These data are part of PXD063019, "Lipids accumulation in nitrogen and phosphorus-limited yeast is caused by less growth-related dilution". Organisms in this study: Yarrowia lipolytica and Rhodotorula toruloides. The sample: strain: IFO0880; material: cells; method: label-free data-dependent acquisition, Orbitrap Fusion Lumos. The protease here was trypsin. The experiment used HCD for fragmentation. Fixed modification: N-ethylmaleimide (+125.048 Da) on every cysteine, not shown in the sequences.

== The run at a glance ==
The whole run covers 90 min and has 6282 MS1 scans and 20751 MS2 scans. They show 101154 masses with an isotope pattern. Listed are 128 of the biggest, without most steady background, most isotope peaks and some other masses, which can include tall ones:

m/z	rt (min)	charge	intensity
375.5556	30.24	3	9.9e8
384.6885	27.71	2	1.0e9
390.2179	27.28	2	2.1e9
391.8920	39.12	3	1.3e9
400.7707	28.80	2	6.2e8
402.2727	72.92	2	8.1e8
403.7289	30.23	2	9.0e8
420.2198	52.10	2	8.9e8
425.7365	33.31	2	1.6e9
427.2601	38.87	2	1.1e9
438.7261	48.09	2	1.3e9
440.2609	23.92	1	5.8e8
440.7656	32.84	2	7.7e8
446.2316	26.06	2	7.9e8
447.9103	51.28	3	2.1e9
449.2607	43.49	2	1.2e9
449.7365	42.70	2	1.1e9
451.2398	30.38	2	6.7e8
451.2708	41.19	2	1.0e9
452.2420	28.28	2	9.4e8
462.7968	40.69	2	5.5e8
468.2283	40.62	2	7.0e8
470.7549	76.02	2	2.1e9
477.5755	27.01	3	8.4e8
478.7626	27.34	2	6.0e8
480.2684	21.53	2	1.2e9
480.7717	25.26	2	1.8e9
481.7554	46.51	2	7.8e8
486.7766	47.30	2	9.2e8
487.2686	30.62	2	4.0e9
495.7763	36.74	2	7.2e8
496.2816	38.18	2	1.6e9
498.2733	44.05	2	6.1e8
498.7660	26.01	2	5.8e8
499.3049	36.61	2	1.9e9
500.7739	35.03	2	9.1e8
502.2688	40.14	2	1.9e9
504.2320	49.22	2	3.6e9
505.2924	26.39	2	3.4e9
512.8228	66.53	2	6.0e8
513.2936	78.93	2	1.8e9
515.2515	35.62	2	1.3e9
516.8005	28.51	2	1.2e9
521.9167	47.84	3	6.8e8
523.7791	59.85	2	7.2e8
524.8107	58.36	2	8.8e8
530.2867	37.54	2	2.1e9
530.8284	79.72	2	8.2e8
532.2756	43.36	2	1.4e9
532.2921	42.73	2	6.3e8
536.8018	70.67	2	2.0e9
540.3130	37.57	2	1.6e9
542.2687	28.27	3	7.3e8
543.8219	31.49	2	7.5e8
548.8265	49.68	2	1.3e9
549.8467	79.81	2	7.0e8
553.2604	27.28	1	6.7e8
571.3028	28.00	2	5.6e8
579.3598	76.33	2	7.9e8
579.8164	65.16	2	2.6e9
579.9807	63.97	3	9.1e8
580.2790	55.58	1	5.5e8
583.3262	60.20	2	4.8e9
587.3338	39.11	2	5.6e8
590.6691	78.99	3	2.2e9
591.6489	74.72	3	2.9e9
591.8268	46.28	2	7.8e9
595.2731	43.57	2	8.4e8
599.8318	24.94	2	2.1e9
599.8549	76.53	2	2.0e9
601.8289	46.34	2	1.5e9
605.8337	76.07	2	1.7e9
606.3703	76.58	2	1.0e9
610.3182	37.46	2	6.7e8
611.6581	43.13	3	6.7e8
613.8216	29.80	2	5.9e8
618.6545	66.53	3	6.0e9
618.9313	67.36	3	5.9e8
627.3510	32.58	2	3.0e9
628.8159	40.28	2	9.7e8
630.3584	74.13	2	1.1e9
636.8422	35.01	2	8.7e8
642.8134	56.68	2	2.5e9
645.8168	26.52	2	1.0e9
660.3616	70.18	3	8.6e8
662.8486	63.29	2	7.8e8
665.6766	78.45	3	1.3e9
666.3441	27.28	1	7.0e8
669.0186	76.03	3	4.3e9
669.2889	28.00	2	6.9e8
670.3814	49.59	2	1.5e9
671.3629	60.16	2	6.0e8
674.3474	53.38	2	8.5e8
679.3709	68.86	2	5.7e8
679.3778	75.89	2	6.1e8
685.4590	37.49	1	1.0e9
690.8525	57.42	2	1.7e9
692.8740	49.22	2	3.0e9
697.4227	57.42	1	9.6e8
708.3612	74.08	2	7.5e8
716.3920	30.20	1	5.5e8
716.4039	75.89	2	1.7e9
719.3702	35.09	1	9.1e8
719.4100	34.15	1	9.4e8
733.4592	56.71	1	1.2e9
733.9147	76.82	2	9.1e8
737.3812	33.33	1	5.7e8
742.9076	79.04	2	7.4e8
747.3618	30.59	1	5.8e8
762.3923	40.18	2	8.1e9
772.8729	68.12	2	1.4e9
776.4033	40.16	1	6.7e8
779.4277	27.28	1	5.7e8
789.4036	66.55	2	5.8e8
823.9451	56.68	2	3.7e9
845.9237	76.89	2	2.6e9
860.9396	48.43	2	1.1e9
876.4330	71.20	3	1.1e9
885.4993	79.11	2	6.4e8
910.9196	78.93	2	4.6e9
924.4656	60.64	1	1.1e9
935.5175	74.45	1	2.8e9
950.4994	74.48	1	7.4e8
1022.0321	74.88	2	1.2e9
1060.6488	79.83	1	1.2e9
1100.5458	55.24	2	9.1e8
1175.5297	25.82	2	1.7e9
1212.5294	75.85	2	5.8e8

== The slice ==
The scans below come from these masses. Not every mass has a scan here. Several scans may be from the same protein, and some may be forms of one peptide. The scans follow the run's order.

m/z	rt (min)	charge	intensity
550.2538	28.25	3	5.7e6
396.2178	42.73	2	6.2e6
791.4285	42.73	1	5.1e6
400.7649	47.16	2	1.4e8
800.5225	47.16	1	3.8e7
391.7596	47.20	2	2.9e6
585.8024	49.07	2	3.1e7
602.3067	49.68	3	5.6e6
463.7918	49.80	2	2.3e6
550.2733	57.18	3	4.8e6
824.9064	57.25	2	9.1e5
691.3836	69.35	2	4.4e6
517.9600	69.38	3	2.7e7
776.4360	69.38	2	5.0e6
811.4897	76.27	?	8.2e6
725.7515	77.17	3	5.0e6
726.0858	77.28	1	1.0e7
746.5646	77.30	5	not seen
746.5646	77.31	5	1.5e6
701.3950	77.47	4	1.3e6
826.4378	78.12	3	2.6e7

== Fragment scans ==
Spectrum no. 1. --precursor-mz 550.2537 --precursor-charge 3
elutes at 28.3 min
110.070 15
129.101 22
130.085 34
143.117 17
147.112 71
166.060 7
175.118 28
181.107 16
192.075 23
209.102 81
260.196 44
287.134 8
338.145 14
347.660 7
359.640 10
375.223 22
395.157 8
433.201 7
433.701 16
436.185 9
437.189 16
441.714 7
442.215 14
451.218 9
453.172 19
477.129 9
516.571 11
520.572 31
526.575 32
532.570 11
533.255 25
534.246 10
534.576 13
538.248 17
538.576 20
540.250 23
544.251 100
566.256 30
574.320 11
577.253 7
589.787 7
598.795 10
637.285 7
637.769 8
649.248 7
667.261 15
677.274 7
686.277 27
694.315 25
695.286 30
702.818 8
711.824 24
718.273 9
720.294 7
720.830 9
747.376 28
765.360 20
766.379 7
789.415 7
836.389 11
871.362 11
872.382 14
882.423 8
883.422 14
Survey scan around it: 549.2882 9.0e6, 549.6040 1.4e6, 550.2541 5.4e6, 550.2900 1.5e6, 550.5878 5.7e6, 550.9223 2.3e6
Peak assignments: none made
Candidate: unidentified

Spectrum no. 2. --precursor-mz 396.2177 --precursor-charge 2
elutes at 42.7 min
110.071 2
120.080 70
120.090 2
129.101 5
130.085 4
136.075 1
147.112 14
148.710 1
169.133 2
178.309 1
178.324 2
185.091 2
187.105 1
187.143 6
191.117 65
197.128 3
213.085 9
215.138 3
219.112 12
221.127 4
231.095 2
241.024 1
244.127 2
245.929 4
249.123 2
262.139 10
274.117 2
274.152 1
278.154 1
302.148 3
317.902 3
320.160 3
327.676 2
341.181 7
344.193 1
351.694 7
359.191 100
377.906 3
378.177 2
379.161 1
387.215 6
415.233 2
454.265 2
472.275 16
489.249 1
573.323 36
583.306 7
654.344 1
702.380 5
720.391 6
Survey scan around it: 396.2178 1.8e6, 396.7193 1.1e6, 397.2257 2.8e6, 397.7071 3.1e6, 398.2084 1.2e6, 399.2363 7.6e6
Peak assignments:
- 359.191: y3
- 120.080: immonium F
- 191.117: a2
- 573.323: y5
- 472.275: y4
- 147.112: y1
- 219.112: b2
- 262.139: y2
- 213.085: PD internal
- 351.694: y6-H2O²⁺
- 341.181: y3-H2O
- 387.215: prec-H2O²⁺
- 720.391: y6
- 187.143: TL-CO internal
- 702.380: y6-H2O
- 129.101: y1-H2O
- 130.085: y1-NH3
- 221.127: FT-CO internal
- 320.160: b3
- 197.128: TL-H2O internal
- 302.148: b3-H2O
- 215.138: TL internal
- 249.123: FT internal
- 415.233: b4-H2O
- 244.127: y2-H2O
- 185.091: PD-CO internal
- 454.265: y4-H2O
Candidate: AFTLPDK (99%)

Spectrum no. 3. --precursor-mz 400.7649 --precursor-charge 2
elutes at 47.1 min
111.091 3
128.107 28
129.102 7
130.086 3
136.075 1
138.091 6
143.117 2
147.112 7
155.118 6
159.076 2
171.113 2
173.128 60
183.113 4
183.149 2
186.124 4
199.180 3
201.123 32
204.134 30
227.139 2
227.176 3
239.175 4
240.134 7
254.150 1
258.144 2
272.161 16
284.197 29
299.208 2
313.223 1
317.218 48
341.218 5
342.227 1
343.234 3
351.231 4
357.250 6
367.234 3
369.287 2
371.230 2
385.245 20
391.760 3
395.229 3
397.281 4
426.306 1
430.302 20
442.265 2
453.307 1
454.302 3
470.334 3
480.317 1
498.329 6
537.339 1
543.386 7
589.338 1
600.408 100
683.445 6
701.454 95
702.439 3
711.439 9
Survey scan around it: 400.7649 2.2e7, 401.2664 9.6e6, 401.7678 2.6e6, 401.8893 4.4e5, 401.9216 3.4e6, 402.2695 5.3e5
Peak assignments:
- 600.408: y6
- 701.454: y7
- 173.128: a2
- 317.218: y3
- 201.123: b2
- 204.134: y2
- 284.197: GLI internal
- 430.302: y4
- 385.245: TGLI internal
- 272.161: TGL internal
- 543.386: y5
- 240.134: b3-H2O
- 129.102: y1-H2O
- 147.112: y1
- 683.445: y7-H2O
- 186.124: y2-H2O
- 397.281: GLII internal
- 183.113: b2-H2O
- 351.231: y7²⁺
- 199.180: LI-CO internal
- 343.234: a4
- 391.760: prec-H2O²⁺
- 227.176: LI internal
- 130.086: y1-NH3
- 371.230: b4
- 143.117: GL-CO internal
- 171.113: GL internal
- 299.208: y3-H2O
- 159.076: TG internal
- 258.144: b3
- 254.150: TGL-H2O internal
- 342.227: y7-H2O²⁺
Candidate: VTGLIIGK (99%)

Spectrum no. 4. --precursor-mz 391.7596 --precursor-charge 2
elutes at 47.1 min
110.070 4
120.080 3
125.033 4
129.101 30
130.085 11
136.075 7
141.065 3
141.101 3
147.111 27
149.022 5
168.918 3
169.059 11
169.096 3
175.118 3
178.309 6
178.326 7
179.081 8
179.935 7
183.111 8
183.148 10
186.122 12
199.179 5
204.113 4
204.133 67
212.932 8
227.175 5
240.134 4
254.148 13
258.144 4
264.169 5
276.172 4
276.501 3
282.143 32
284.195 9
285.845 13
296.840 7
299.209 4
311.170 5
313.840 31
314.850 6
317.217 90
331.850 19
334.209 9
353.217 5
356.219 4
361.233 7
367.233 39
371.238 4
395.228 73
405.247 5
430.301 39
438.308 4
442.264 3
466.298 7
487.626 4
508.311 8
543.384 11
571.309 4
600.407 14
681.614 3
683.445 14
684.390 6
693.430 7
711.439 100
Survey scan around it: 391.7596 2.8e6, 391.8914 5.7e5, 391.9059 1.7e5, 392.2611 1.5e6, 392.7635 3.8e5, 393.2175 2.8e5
Against scan 3, the neutral mass is about 18.01 Da lighter. The peaks in common include that scan's y1, y2, y3, y4, y5 and y6. Shifted by that mass: that scan's b2 to 183.111, b3 to 240.134, b4 to 353.217, y7 to 683.445.
Peak assignments:
- 317.217: y3
- 204.133: y2
- 430.301: y4
- 367.233: T[Dehydrated]GLI internal
- 129.101: y1-H2O
- 147.111: y1
- 600.407: y6
- 683.445: y7
- 254.148: T[Dehydrated]GL internal
- 186.122: y2-H2O
- 130.085: y1-NH3
- 543.384: y5
- 284.195: GLI internal
- 183.111: b2
- 466.298: b5
- 353.217: b4
- 240.134: b3
- 438.308: a5
Candidate: VT[Dehydrated]GLIIGK (90%)

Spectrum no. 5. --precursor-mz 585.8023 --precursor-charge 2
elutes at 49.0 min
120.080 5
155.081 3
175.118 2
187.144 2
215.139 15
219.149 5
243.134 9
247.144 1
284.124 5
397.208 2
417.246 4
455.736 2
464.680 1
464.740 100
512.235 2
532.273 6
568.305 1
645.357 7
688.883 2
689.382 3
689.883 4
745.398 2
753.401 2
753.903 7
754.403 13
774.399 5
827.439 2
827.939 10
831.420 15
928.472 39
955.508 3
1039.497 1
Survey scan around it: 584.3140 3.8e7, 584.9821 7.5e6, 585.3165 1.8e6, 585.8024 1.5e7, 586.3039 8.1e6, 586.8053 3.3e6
Peak assignments:
- 464.740: y8²⁺
- 928.472: y8
- 215.139: a2
- 831.420: y7
- 243.134: b2
- 645.357: y5
- 532.273: y4
- 774.399: y6
- 284.124: EPG internal
- 417.246: y3
- 155.081: PG internal
- 175.118: y1
- 512.235: PGEID internal
- 397.208: b4
- 455.736: y8-H2O²⁺
- 1039.497: y9-H2O
Candidate: LEPGEIDIER (99%)

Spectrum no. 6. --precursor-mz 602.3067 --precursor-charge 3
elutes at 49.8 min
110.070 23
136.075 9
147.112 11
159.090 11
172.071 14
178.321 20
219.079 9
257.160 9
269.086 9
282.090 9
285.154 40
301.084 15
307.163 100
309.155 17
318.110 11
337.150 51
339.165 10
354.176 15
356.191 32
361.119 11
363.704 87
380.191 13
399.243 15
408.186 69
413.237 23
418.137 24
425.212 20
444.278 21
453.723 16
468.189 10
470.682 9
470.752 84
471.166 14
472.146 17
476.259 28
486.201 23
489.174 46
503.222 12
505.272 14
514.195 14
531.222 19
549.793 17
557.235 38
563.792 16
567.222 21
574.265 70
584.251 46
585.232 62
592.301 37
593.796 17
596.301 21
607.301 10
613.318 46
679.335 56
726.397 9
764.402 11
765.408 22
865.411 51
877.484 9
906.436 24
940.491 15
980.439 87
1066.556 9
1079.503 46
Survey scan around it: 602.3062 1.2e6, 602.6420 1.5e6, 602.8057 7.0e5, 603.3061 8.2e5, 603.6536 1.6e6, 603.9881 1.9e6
Peak assignments:
- 307.163: b5²⁺
- 363.704: b6²⁺
- 980.439: y9
- 470.752: b8²⁺
- 679.335: y7
- 865.411: y8
- 613.318: b5
- 1079.503: y10
- 592.301: y6
- 476.259: b4
- 413.237: b7²⁺
- 110.070: immonium H
- 596.301: prec-H2O³⁺
- 563.792: b9²⁺
- 940.491: b8
- 505.272: y5
- 159.090: immonium W
- 607.301: b10²⁺
- 726.397: b6
- 136.075: immonium Y
Candidate: RGYVHLVDWSSSGVSR (99%)

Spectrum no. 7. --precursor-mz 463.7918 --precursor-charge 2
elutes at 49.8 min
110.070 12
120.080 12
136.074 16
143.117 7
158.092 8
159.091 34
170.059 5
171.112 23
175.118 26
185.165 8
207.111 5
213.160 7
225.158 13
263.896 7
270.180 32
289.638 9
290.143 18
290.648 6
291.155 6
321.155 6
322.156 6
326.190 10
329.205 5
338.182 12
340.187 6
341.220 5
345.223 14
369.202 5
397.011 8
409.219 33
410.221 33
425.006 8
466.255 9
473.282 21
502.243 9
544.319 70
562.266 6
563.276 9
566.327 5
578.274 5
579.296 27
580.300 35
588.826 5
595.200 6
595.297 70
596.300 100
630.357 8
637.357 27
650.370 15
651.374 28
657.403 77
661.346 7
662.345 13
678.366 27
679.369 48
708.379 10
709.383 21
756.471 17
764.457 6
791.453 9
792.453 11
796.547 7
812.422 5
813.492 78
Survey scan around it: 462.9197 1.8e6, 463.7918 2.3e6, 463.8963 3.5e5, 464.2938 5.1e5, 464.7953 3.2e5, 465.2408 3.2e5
Peak assignments:
- 813.492: y8
- 657.403: y6
- 544.319: y5
- 270.180: b3
- 175.118: y1
- 171.112: b2
- 473.282: y4
- 756.471: y7
- 345.223: y3
- 158.092: y1-NH3
- 143.117: a2
- 341.220: GVLA internal
- 329.205: y6²⁺
Candidate: IGVLAQGLR (99%)
Apparently also in the isolation window: NPRPNVLWAYR, 3+, precursor 462.59. Ions: y2 338.182, y3 409.219, b5 579.296, y4 595.297, b6 678.366, y5 708.379, b7 791.453

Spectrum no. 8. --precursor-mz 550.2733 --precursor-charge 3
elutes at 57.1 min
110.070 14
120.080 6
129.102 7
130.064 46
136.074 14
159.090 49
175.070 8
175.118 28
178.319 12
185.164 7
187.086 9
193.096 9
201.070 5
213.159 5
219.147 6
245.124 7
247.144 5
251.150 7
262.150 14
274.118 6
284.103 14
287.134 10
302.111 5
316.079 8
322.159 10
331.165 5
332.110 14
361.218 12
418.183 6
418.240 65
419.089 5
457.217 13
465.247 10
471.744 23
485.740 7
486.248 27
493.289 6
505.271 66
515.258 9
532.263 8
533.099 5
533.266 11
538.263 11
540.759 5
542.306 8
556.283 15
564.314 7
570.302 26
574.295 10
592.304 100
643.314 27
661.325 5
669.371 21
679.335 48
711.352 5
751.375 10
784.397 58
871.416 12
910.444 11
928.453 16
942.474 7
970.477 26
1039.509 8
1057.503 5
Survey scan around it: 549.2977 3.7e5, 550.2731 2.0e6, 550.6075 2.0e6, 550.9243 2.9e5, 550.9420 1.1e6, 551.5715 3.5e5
Compared with scan 6, this peptide measures about 156.10 Da lighter. The peaks in common include scan 6's y5, y6 and y7. Shifted by that mass, divided by the ion's charge: scan 6's b5 to 457.217 (b4 here), b6 to 570.302 (b5 here), b8 to 784.397 (b7 here), b9²⁺ to 485.740 (b8²⁺ here).
Peak assignments:
- 592.304: y6
- 505.271: y5
- 418.240: y4
- 784.397: b7
- 159.090: immonium W
- 679.335: y7
- 175.118: y1
- 570.302: b5
- 970.477: b8
- 669.371: b6
- 136.074: immonium Y
- 262.150: y2
- 110.070: immonium H
- 457.217: b4
- 361.218: y3
- 574.295: y6-H2O
- 465.247: HLVD internal
- 193.096: a2
- 542.306: a5
- 175.070: SS internal
- 251.150: HL internal
- 485.740: b8²⁺
- 245.124: y2-NH3
- 185.164: LV-CO internal
- 942.474: a8
- 274.118: WS internal
- 331.165: y7-H2O²⁺
- 302.111: DW internal
- 213.159: LV internal
- 661.325: y7-H2O
- 1057.503: b9
Candidate: GYVHLVDWSSSGVSR (99%)

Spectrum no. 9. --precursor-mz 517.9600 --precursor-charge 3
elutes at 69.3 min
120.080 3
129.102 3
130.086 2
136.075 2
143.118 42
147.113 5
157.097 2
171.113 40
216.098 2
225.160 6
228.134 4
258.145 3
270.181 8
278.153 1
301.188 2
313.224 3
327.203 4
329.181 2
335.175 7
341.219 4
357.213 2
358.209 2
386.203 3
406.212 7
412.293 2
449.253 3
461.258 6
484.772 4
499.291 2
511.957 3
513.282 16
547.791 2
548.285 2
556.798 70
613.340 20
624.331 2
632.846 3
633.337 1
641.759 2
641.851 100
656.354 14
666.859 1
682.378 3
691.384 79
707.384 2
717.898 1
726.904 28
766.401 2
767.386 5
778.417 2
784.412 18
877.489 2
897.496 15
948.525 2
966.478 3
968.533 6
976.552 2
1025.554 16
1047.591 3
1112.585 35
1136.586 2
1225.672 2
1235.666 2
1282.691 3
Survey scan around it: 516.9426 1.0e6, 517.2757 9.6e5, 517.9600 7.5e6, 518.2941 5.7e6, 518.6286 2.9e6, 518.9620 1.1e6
Peak assignments:
- 641.851: y13²⁺
- 691.384: y14²⁺
- 556.798: y11²⁺
- 143.118: a2
- 171.113: b2
- 1112.585: y11
- 726.904: y15²⁺
- 613.340: y12²⁺
- 784.412: y7
- 1025.554: y10
- 513.282: y10²⁺
- 897.496: y8
- 656.354: y6
- 270.181: b3
- 406.212: y4
- 335.175: y3
- 461.258: y14³⁺
- 968.533: y9
- 147.113: y1
- 767.386: y7-NH3
- 327.203: b4
- 341.219: AVGI internal
- 484.772: y9²⁺
- 228.134: AVG internal
- 682.378: y14-H2O²⁺
- 1282.691: y13
- 632.846: y13-H2O²⁺
- 129.102: y1-H2O
- 258.145: GIS internal
- 449.253: y8²⁺
- 511.957: prec-H2O³⁺
- 547.791: y11-H2O²⁺
- 548.285: y11-NH3²⁺
- 216.098: SGA internal
- 157.097: VG internal
- 130.086: y1-NH3
- 329.181: ISGA internal
- 357.213: VGIS internal
- 1225.672: y12
- 633.337: y13-NH3²⁺
- 717.898: y15-H2O²⁺
- 278.153: y2
Candidate: VAVGISGAIQHLAGMK (99%)

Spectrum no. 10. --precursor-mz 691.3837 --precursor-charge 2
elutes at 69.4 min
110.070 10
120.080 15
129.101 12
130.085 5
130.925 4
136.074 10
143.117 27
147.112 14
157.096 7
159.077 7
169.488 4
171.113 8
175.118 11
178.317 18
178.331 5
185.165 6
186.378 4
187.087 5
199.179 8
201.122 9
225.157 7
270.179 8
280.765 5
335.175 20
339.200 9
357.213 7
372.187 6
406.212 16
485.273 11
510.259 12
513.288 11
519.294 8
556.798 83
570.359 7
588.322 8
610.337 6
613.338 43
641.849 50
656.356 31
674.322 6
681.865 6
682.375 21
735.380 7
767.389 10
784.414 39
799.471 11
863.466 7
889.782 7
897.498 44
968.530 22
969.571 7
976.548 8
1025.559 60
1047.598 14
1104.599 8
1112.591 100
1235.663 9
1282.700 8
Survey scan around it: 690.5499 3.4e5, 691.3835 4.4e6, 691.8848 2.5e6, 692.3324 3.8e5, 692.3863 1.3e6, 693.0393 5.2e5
Compared with scan 9, this peptide measures about 170.11 Da lighter. The two peak together, so the shorter may have broken off the longer in the ion source. Recurring here: scan 9's y9, y10, y10²⁺, y11, y11²⁺, y12²⁺, y13 and y13²⁺. Moved by the same mass: scan 9's b4 to 157.096 (b2 here).
Peak assignments:
- 1112.591: y11
- 556.798: y11²⁺
- 1025.559: y10
- 641.849: y13²⁺
- 897.498: y8
- 613.338: y12²⁺
- 784.414: y7
- 656.356: y6
- 143.117: GI-CO internal
- 968.530: y9
- 682.375: prec-H2O²⁺
- 335.175: y3
- 406.212: y4
- 147.112: y1
- 1047.598: b11
- 129.101: a2
- 485.273: b6
- 513.288: y10²⁺
- 767.389: y7-NH3
- 110.070: immonium H
- 201.122: IS internal
- 1235.663: b13
- 339.200: b4-H2O
- 270.179: b3
- 171.113: GI internal
- 976.548: b10
- 519.294: y5
- 1104.599: b12
- 1282.700: y13
- 357.213: b4
- 157.096: b2
- 863.466: b9
- 130.085: y1-NH3
Candidate: VGISGAIQHLAGMK (99%)

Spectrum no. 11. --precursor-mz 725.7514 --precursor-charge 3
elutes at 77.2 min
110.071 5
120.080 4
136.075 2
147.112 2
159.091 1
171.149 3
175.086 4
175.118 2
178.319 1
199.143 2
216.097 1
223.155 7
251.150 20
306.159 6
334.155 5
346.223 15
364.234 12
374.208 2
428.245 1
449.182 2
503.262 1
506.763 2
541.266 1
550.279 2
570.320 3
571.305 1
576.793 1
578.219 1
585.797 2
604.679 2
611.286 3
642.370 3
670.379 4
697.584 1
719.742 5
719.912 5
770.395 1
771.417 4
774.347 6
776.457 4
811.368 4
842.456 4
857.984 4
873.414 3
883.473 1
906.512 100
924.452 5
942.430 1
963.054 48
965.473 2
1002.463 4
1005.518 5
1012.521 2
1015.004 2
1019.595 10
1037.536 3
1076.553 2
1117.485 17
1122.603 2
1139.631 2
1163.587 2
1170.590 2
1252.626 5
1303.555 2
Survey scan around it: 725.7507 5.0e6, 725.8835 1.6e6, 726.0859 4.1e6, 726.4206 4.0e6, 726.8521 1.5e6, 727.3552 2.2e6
Peak assignments:
- 906.512: y16²⁺
- 963.054: y17²⁺
- 251.150: b2
- 346.223: b3-H2O
- 364.234: b3
- 1019.595: y18²⁺
- 223.155: a2
- 719.912: y13²⁺
- 110.071: immonium H
- 719.742: prec-H2O³⁺
- 670.379: y12²⁺
- 120.080: immonium F
- 857.984: y15²⁺
- 776.457: y14²⁺
- 642.370: y17³⁺
- 570.320: y10²⁺
- 1139.631: y10
- 604.679: y16³⁺
- 136.075: immonium Y
- 1122.603: y10-NH3
- 175.118: y1
- 374.208: LPY internal
Candidate: HLLPYLVSLPPAERPAFVR (99%)

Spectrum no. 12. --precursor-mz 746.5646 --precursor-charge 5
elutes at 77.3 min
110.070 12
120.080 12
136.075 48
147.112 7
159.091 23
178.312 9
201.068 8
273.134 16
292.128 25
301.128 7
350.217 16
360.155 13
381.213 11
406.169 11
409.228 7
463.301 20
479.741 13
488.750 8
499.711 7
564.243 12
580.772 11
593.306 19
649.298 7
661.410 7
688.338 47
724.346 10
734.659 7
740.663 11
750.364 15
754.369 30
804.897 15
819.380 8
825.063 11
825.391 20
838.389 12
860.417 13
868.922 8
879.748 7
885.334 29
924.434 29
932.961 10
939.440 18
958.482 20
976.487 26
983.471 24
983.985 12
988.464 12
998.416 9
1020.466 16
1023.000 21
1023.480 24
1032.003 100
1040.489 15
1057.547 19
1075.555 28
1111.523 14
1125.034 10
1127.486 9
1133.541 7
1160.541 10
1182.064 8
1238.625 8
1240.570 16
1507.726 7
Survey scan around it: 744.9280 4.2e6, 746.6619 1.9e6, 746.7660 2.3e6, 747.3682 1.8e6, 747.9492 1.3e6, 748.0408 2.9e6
Peak assignments:
- 1032.003: y17²⁺
- 136.075: immonium Y
- 688.338: y17³⁺
- 754.369: y12²⁺
- 924.434: b15-NH3²⁺
- 1075.555: b9
- 976.487: b8
- 292.128: YQ internal
- 1023.480: y8
- 983.471: y16²⁺
- 159.091: immonium W
- 1023.000: y17-H2O²⁺
- 463.301: b4
- 958.482: b8-H2O
- 825.391: b13-NH3²⁺
- 1057.547: b9-H2O
- 350.217: b3
- 273.134: NW-CO internal
- 750.364: y18³⁺
- 804.897: y13²⁺
- 1111.523: b18²⁺
- 479.741: b8-H2O²⁺
- 860.417: y14-NH3²⁺
- 988.464: b16-NH3²⁺
- 110.070: immonium H
- 120.080: immonium F
- 406.169: YQN internal
- 381.213: y3
- 580.772: y9²⁺
- 1160.541: y9
- 1125.034: y18²⁺
- 932.961: b15²⁺
- 488.750: b8²⁺
- 868.922: y14²⁺
- 1238.625: b10
- 1182.064: y19²⁺
- 301.128: NW internal
- 649.298: y10²⁺
- 147.112: y1
- 661.410: b6
- 1507.726: y12
Candidate: LVHLPTCSVYQNWPTQQTPLHHVTCVDFSK (99%)

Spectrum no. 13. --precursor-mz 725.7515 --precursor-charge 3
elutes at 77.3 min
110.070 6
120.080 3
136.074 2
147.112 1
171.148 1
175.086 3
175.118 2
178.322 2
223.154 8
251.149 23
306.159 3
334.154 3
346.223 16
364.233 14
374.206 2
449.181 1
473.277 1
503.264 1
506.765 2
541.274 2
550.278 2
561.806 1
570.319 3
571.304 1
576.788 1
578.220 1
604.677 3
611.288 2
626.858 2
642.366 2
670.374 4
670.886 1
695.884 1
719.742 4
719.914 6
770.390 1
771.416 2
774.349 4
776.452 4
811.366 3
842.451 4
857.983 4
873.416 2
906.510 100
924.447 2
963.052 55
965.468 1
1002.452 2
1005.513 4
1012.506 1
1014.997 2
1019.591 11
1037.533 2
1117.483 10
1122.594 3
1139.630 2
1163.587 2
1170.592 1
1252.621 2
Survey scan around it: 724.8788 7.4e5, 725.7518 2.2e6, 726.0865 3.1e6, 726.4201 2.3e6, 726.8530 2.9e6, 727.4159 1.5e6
Same precursor as scan 11 and at about the same time. Recurring here: that scan's y13²⁺, y14²⁺, y15²⁺, y16²⁺, y16³⁺, y17²⁺, y17³⁺ and y18²⁺.
Peak assignments:
- 906.510: y16²⁺
- 963.052: y17²⁺
- 251.149: b2
- 346.223: b3-H2O
- 364.233: b3
- 1019.591: y18²⁺
- 223.154: a2
- 110.070: immonium H
- 719.914: y13²⁺
- 670.374: y12²⁺
- 857.983: y15²⁺
- 776.452: y14²⁺
- 719.742: prec-H2O³⁺
- 570.319: y10²⁺
- 120.080: immonium F
- 604.677: y16³⁺
- 1122.594: y10-NH3
- 175.118: y1
- 642.366: y17³⁺
- 1139.630: y10
- 136.074: immonium Y
- 626.858: y11²⁺
- 374.206: LPY internal
- 561.806: y10-NH3²⁺
- 473.277: PYLV internal
Candidate: HLLPYLVSLPPAERPAFVR (99%)

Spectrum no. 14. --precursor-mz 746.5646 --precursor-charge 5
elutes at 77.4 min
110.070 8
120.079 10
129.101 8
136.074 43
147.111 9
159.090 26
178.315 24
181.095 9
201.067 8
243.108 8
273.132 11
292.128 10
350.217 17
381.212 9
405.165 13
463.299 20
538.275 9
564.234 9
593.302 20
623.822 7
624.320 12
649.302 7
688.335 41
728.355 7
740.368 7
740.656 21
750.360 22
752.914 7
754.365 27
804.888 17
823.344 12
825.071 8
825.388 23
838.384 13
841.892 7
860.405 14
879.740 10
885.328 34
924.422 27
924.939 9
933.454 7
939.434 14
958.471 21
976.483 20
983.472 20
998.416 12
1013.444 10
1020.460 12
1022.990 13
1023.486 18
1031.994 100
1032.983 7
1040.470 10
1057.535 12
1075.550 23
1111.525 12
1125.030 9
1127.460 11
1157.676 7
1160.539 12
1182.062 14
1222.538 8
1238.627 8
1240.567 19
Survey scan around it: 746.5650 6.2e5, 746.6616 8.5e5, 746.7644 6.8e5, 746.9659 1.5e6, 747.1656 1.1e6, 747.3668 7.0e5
The same precursor as scan 12 and at about the same time. The peaks in common include scan 12's y12²⁺, y13²⁺, y16²⁺, y17²⁺, y17³⁺, y18²⁺, y18³⁺ and y19²⁺.
Peak assignments:
- 1031.994: y17²⁺
- 136.074: immonium Y
- 688.335: y17³⁺
- 754.365: y12²⁺
- 924.422: y7
- 159.090: immonium W
- 1075.550: b9
- 825.388: b13-NH3²⁺
- 750.360: y18³⁺
- 958.471: b8-H2O
- 463.299: b4
- 983.472: y16²⁺
- 976.483: b8
- 1023.486: y8
- 350.217: b3
- 804.888: y13²⁺
- 1182.062: y19²⁺
- 860.405: y14-NH3²⁺
- 1022.990: y17-H2O²⁺
- 1111.525: b18²⁺
- 1160.539: y9
- 823.344: y6
- 1057.535: b9-H2O
- 120.079: immonium F
- 292.128: YQ internal
- 381.212: y3
- 1125.030: y18²⁺
- 538.275: b9²⁺
- 147.111: y1
- 243.108: QN internal
- 129.101: y1-H2O
- 1238.627: b10
- 110.070: immonium H
- 649.302: y10²⁺
Candidate: LVHLPTCSVYQNWPTQQTPLHHVTCVDFSK (99%)

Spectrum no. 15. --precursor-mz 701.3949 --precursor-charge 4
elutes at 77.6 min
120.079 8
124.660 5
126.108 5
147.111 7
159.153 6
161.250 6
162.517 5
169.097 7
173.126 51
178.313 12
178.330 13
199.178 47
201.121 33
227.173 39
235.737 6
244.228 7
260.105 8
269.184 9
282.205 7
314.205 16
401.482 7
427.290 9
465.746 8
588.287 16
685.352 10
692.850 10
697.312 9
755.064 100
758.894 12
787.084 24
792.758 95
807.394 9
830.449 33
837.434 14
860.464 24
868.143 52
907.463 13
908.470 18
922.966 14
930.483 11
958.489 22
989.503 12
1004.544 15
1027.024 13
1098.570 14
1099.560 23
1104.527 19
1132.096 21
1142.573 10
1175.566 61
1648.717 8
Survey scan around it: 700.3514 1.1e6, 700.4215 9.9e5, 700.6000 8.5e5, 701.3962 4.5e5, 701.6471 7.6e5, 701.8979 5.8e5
Peak assignments:
- 755.064: y20³⁺
- 792.758: y21³⁺
- 868.143: y23³⁺
- 173.126: a2
- 199.178: LL-CO internal
- 227.173: LL internal
- 830.449: y22³⁺
- 201.121: b2
- 958.489: y17²⁺
- 1132.096: y20²⁺
- 314.205: b3
- 922.966: y16²⁺
- 1027.024: y18²⁺
- 758.894: y13²⁺
- 427.290: b4
- 120.079: immonium F
Candidate: SLLILPLHANLTSQEQTAVFRPTPR (90%)

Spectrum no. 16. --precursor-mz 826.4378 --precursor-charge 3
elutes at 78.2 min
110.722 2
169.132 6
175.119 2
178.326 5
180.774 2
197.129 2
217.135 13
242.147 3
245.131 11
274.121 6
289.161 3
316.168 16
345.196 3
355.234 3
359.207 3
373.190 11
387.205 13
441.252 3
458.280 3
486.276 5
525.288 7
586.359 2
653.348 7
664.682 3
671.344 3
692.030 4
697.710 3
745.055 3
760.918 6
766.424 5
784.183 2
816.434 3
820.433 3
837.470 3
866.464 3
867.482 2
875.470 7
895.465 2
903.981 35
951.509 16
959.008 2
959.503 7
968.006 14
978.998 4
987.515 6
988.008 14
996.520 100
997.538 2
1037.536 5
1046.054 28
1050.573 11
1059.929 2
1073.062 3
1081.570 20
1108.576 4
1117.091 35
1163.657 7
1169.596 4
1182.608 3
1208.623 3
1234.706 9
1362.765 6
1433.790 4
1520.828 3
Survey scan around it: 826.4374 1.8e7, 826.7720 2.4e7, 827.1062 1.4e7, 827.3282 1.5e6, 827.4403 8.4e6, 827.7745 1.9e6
Peak assignments:
- 996.520: y19²⁺
- 903.981: y17²⁺
- 1117.091: y22²⁺
- 1046.054: y20²⁺
- 1081.570: y21²⁺
- 316.168: b3
- 951.509: y8
- 988.008: y19-NH3²⁺
- 968.006: y18²⁺
- 217.135: a2
- 387.205: b4
- 245.131: b2
- 1050.573: y9
- 373.190: MAAV internal
- 1234.706: y11
- 1163.657: y10
- 875.470: y16²⁺
- 959.503: y18-NH3²⁺
- 653.348: y5
- 525.288: y4
- 760.918: y14²⁺
- 274.121: MAA internal
- 987.515: y19-H2O²⁺
- 1362.765: y12
- 1037.536: y20-NH3²⁺
- 766.424: y6
- 486.276: b5
- 1108.576: y22-NH3²⁺
- 1433.790: y13
- 289.161: y2
- 458.280: a5
- 866.464: y16-H2O²⁺
- 1073.062: y21-NH3²⁺
- 1182.608: y23²⁺
- 1520.828: y14
- 359.207: a4
- 671.344: b7
- 816.434: y15-NH3²⁺
- 242.147: LQ internal
- 837.470: y7
- 820.433: prec-H2O³⁺
- 175.119: y1
- 959.008: y18-H2O²⁺
- 895.465: y17-NH3²⁺
Candidate: IMAAVGQGTQSAQALVNALQHVNR (99%)

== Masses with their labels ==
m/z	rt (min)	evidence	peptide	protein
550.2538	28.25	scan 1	unassigned	-
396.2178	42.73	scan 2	AFTLPDK	Uncharacterized protein (A0A2S9ZW11)
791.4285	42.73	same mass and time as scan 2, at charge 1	AFTLPDK	Uncharacterized protein (A0A2S9ZW11)
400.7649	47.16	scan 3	VTGLIIGK	Probable electron transfer flavoprotein subunit alpha (A0A061BB11)
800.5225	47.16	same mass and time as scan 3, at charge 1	VTGLIIGK	Probable electron transfer flavoprotein subunit alpha (A0A061BB11)
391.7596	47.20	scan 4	VT[Dehydrated]GLIIGK	Probable electron transfer flavoprotein subunit alpha (A0A061BB11)
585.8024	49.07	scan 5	LEPGEIDIER	Uncharacterized protein (A0A2T0A8N6)
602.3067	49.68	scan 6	RGYVHLVDWSSSGVSR	Uncharacterized protein (A0A2T0A8N6)
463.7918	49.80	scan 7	IGVLAQGLR	RNA helicase (A0A061AMY7)
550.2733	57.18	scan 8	GYVHLVDWSSSGVSR	Uncharacterized protein (A0A2T0A8N6)
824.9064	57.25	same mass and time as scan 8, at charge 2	GYVHLVDWSSSGVSR	Uncharacterized protein (A0A2T0A8N6)
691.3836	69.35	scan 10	VGISGAIQHLAGMK	Probable electron transfer flavoprotein subunit alpha (A0A061BB11)
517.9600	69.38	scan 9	VAVGISGAIQHLAGMK	Probable electron transfer flavoprotein subunit alpha (A0A061BB11)
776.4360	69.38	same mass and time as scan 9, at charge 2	VAVGISGAIQHLAGMK	Probable electron transfer flavoprotein subunit alpha (A0A061BB11)
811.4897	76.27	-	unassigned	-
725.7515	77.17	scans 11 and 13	HLLPYLVSLPPAERPAFVR	Uncharacterized protein (A0A2S9ZW11)
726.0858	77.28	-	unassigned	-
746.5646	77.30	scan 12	LVHLPTCSVYQNWPTQQTPLHHVTCVDFSK	Uncharacterized protein (A0A2T0A8N6)
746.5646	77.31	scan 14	LVHLPTCSVYQNWPTQQTPLHHVTCVDFSK	Uncharacterized protein (A0A2T0A8N6)
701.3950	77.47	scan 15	SLLILPLHANLTSQEQTAVFRPTPR	RNA helicase (A0A061AMY7)
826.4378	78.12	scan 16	IMAAVGQGTQSAQALVNALQHVNR	FGENESH: predicted gene_5.294 protein (A0A0K3CDB3)

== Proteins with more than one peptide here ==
- Scans 2, 11 and 13: 2 peptides of Uncharacterized protein (AAT19DRAFT_11599, A0A2S9ZW11). These scans cover residues 17-35 and 86-92 of its 470 residues.
- Scans 3, 4, 9 and 10: 3 peptides of Probable electron transfer flavoprotein subunit alpha (RHTO0S_09e00166g, A0A061BB11). These scans cover residues 57-64 and 286-301 of its 345 residues.
- Scans 5, 6, 8, 12 and 14: 4 peptides of Uncharacterized protein (AAT19DRAFT_14731, A0A2T0A8N6). These scans cover residues 429-438, 572-587 and 720-749 of its 781 residues.
- Scans 7 and 15: 2 peptides of RNA helicase (RHTO0S_03e09934g, A0A061AMY7). These scans cover residues 1003-1027 and 1461-1469 of its 1507 residues.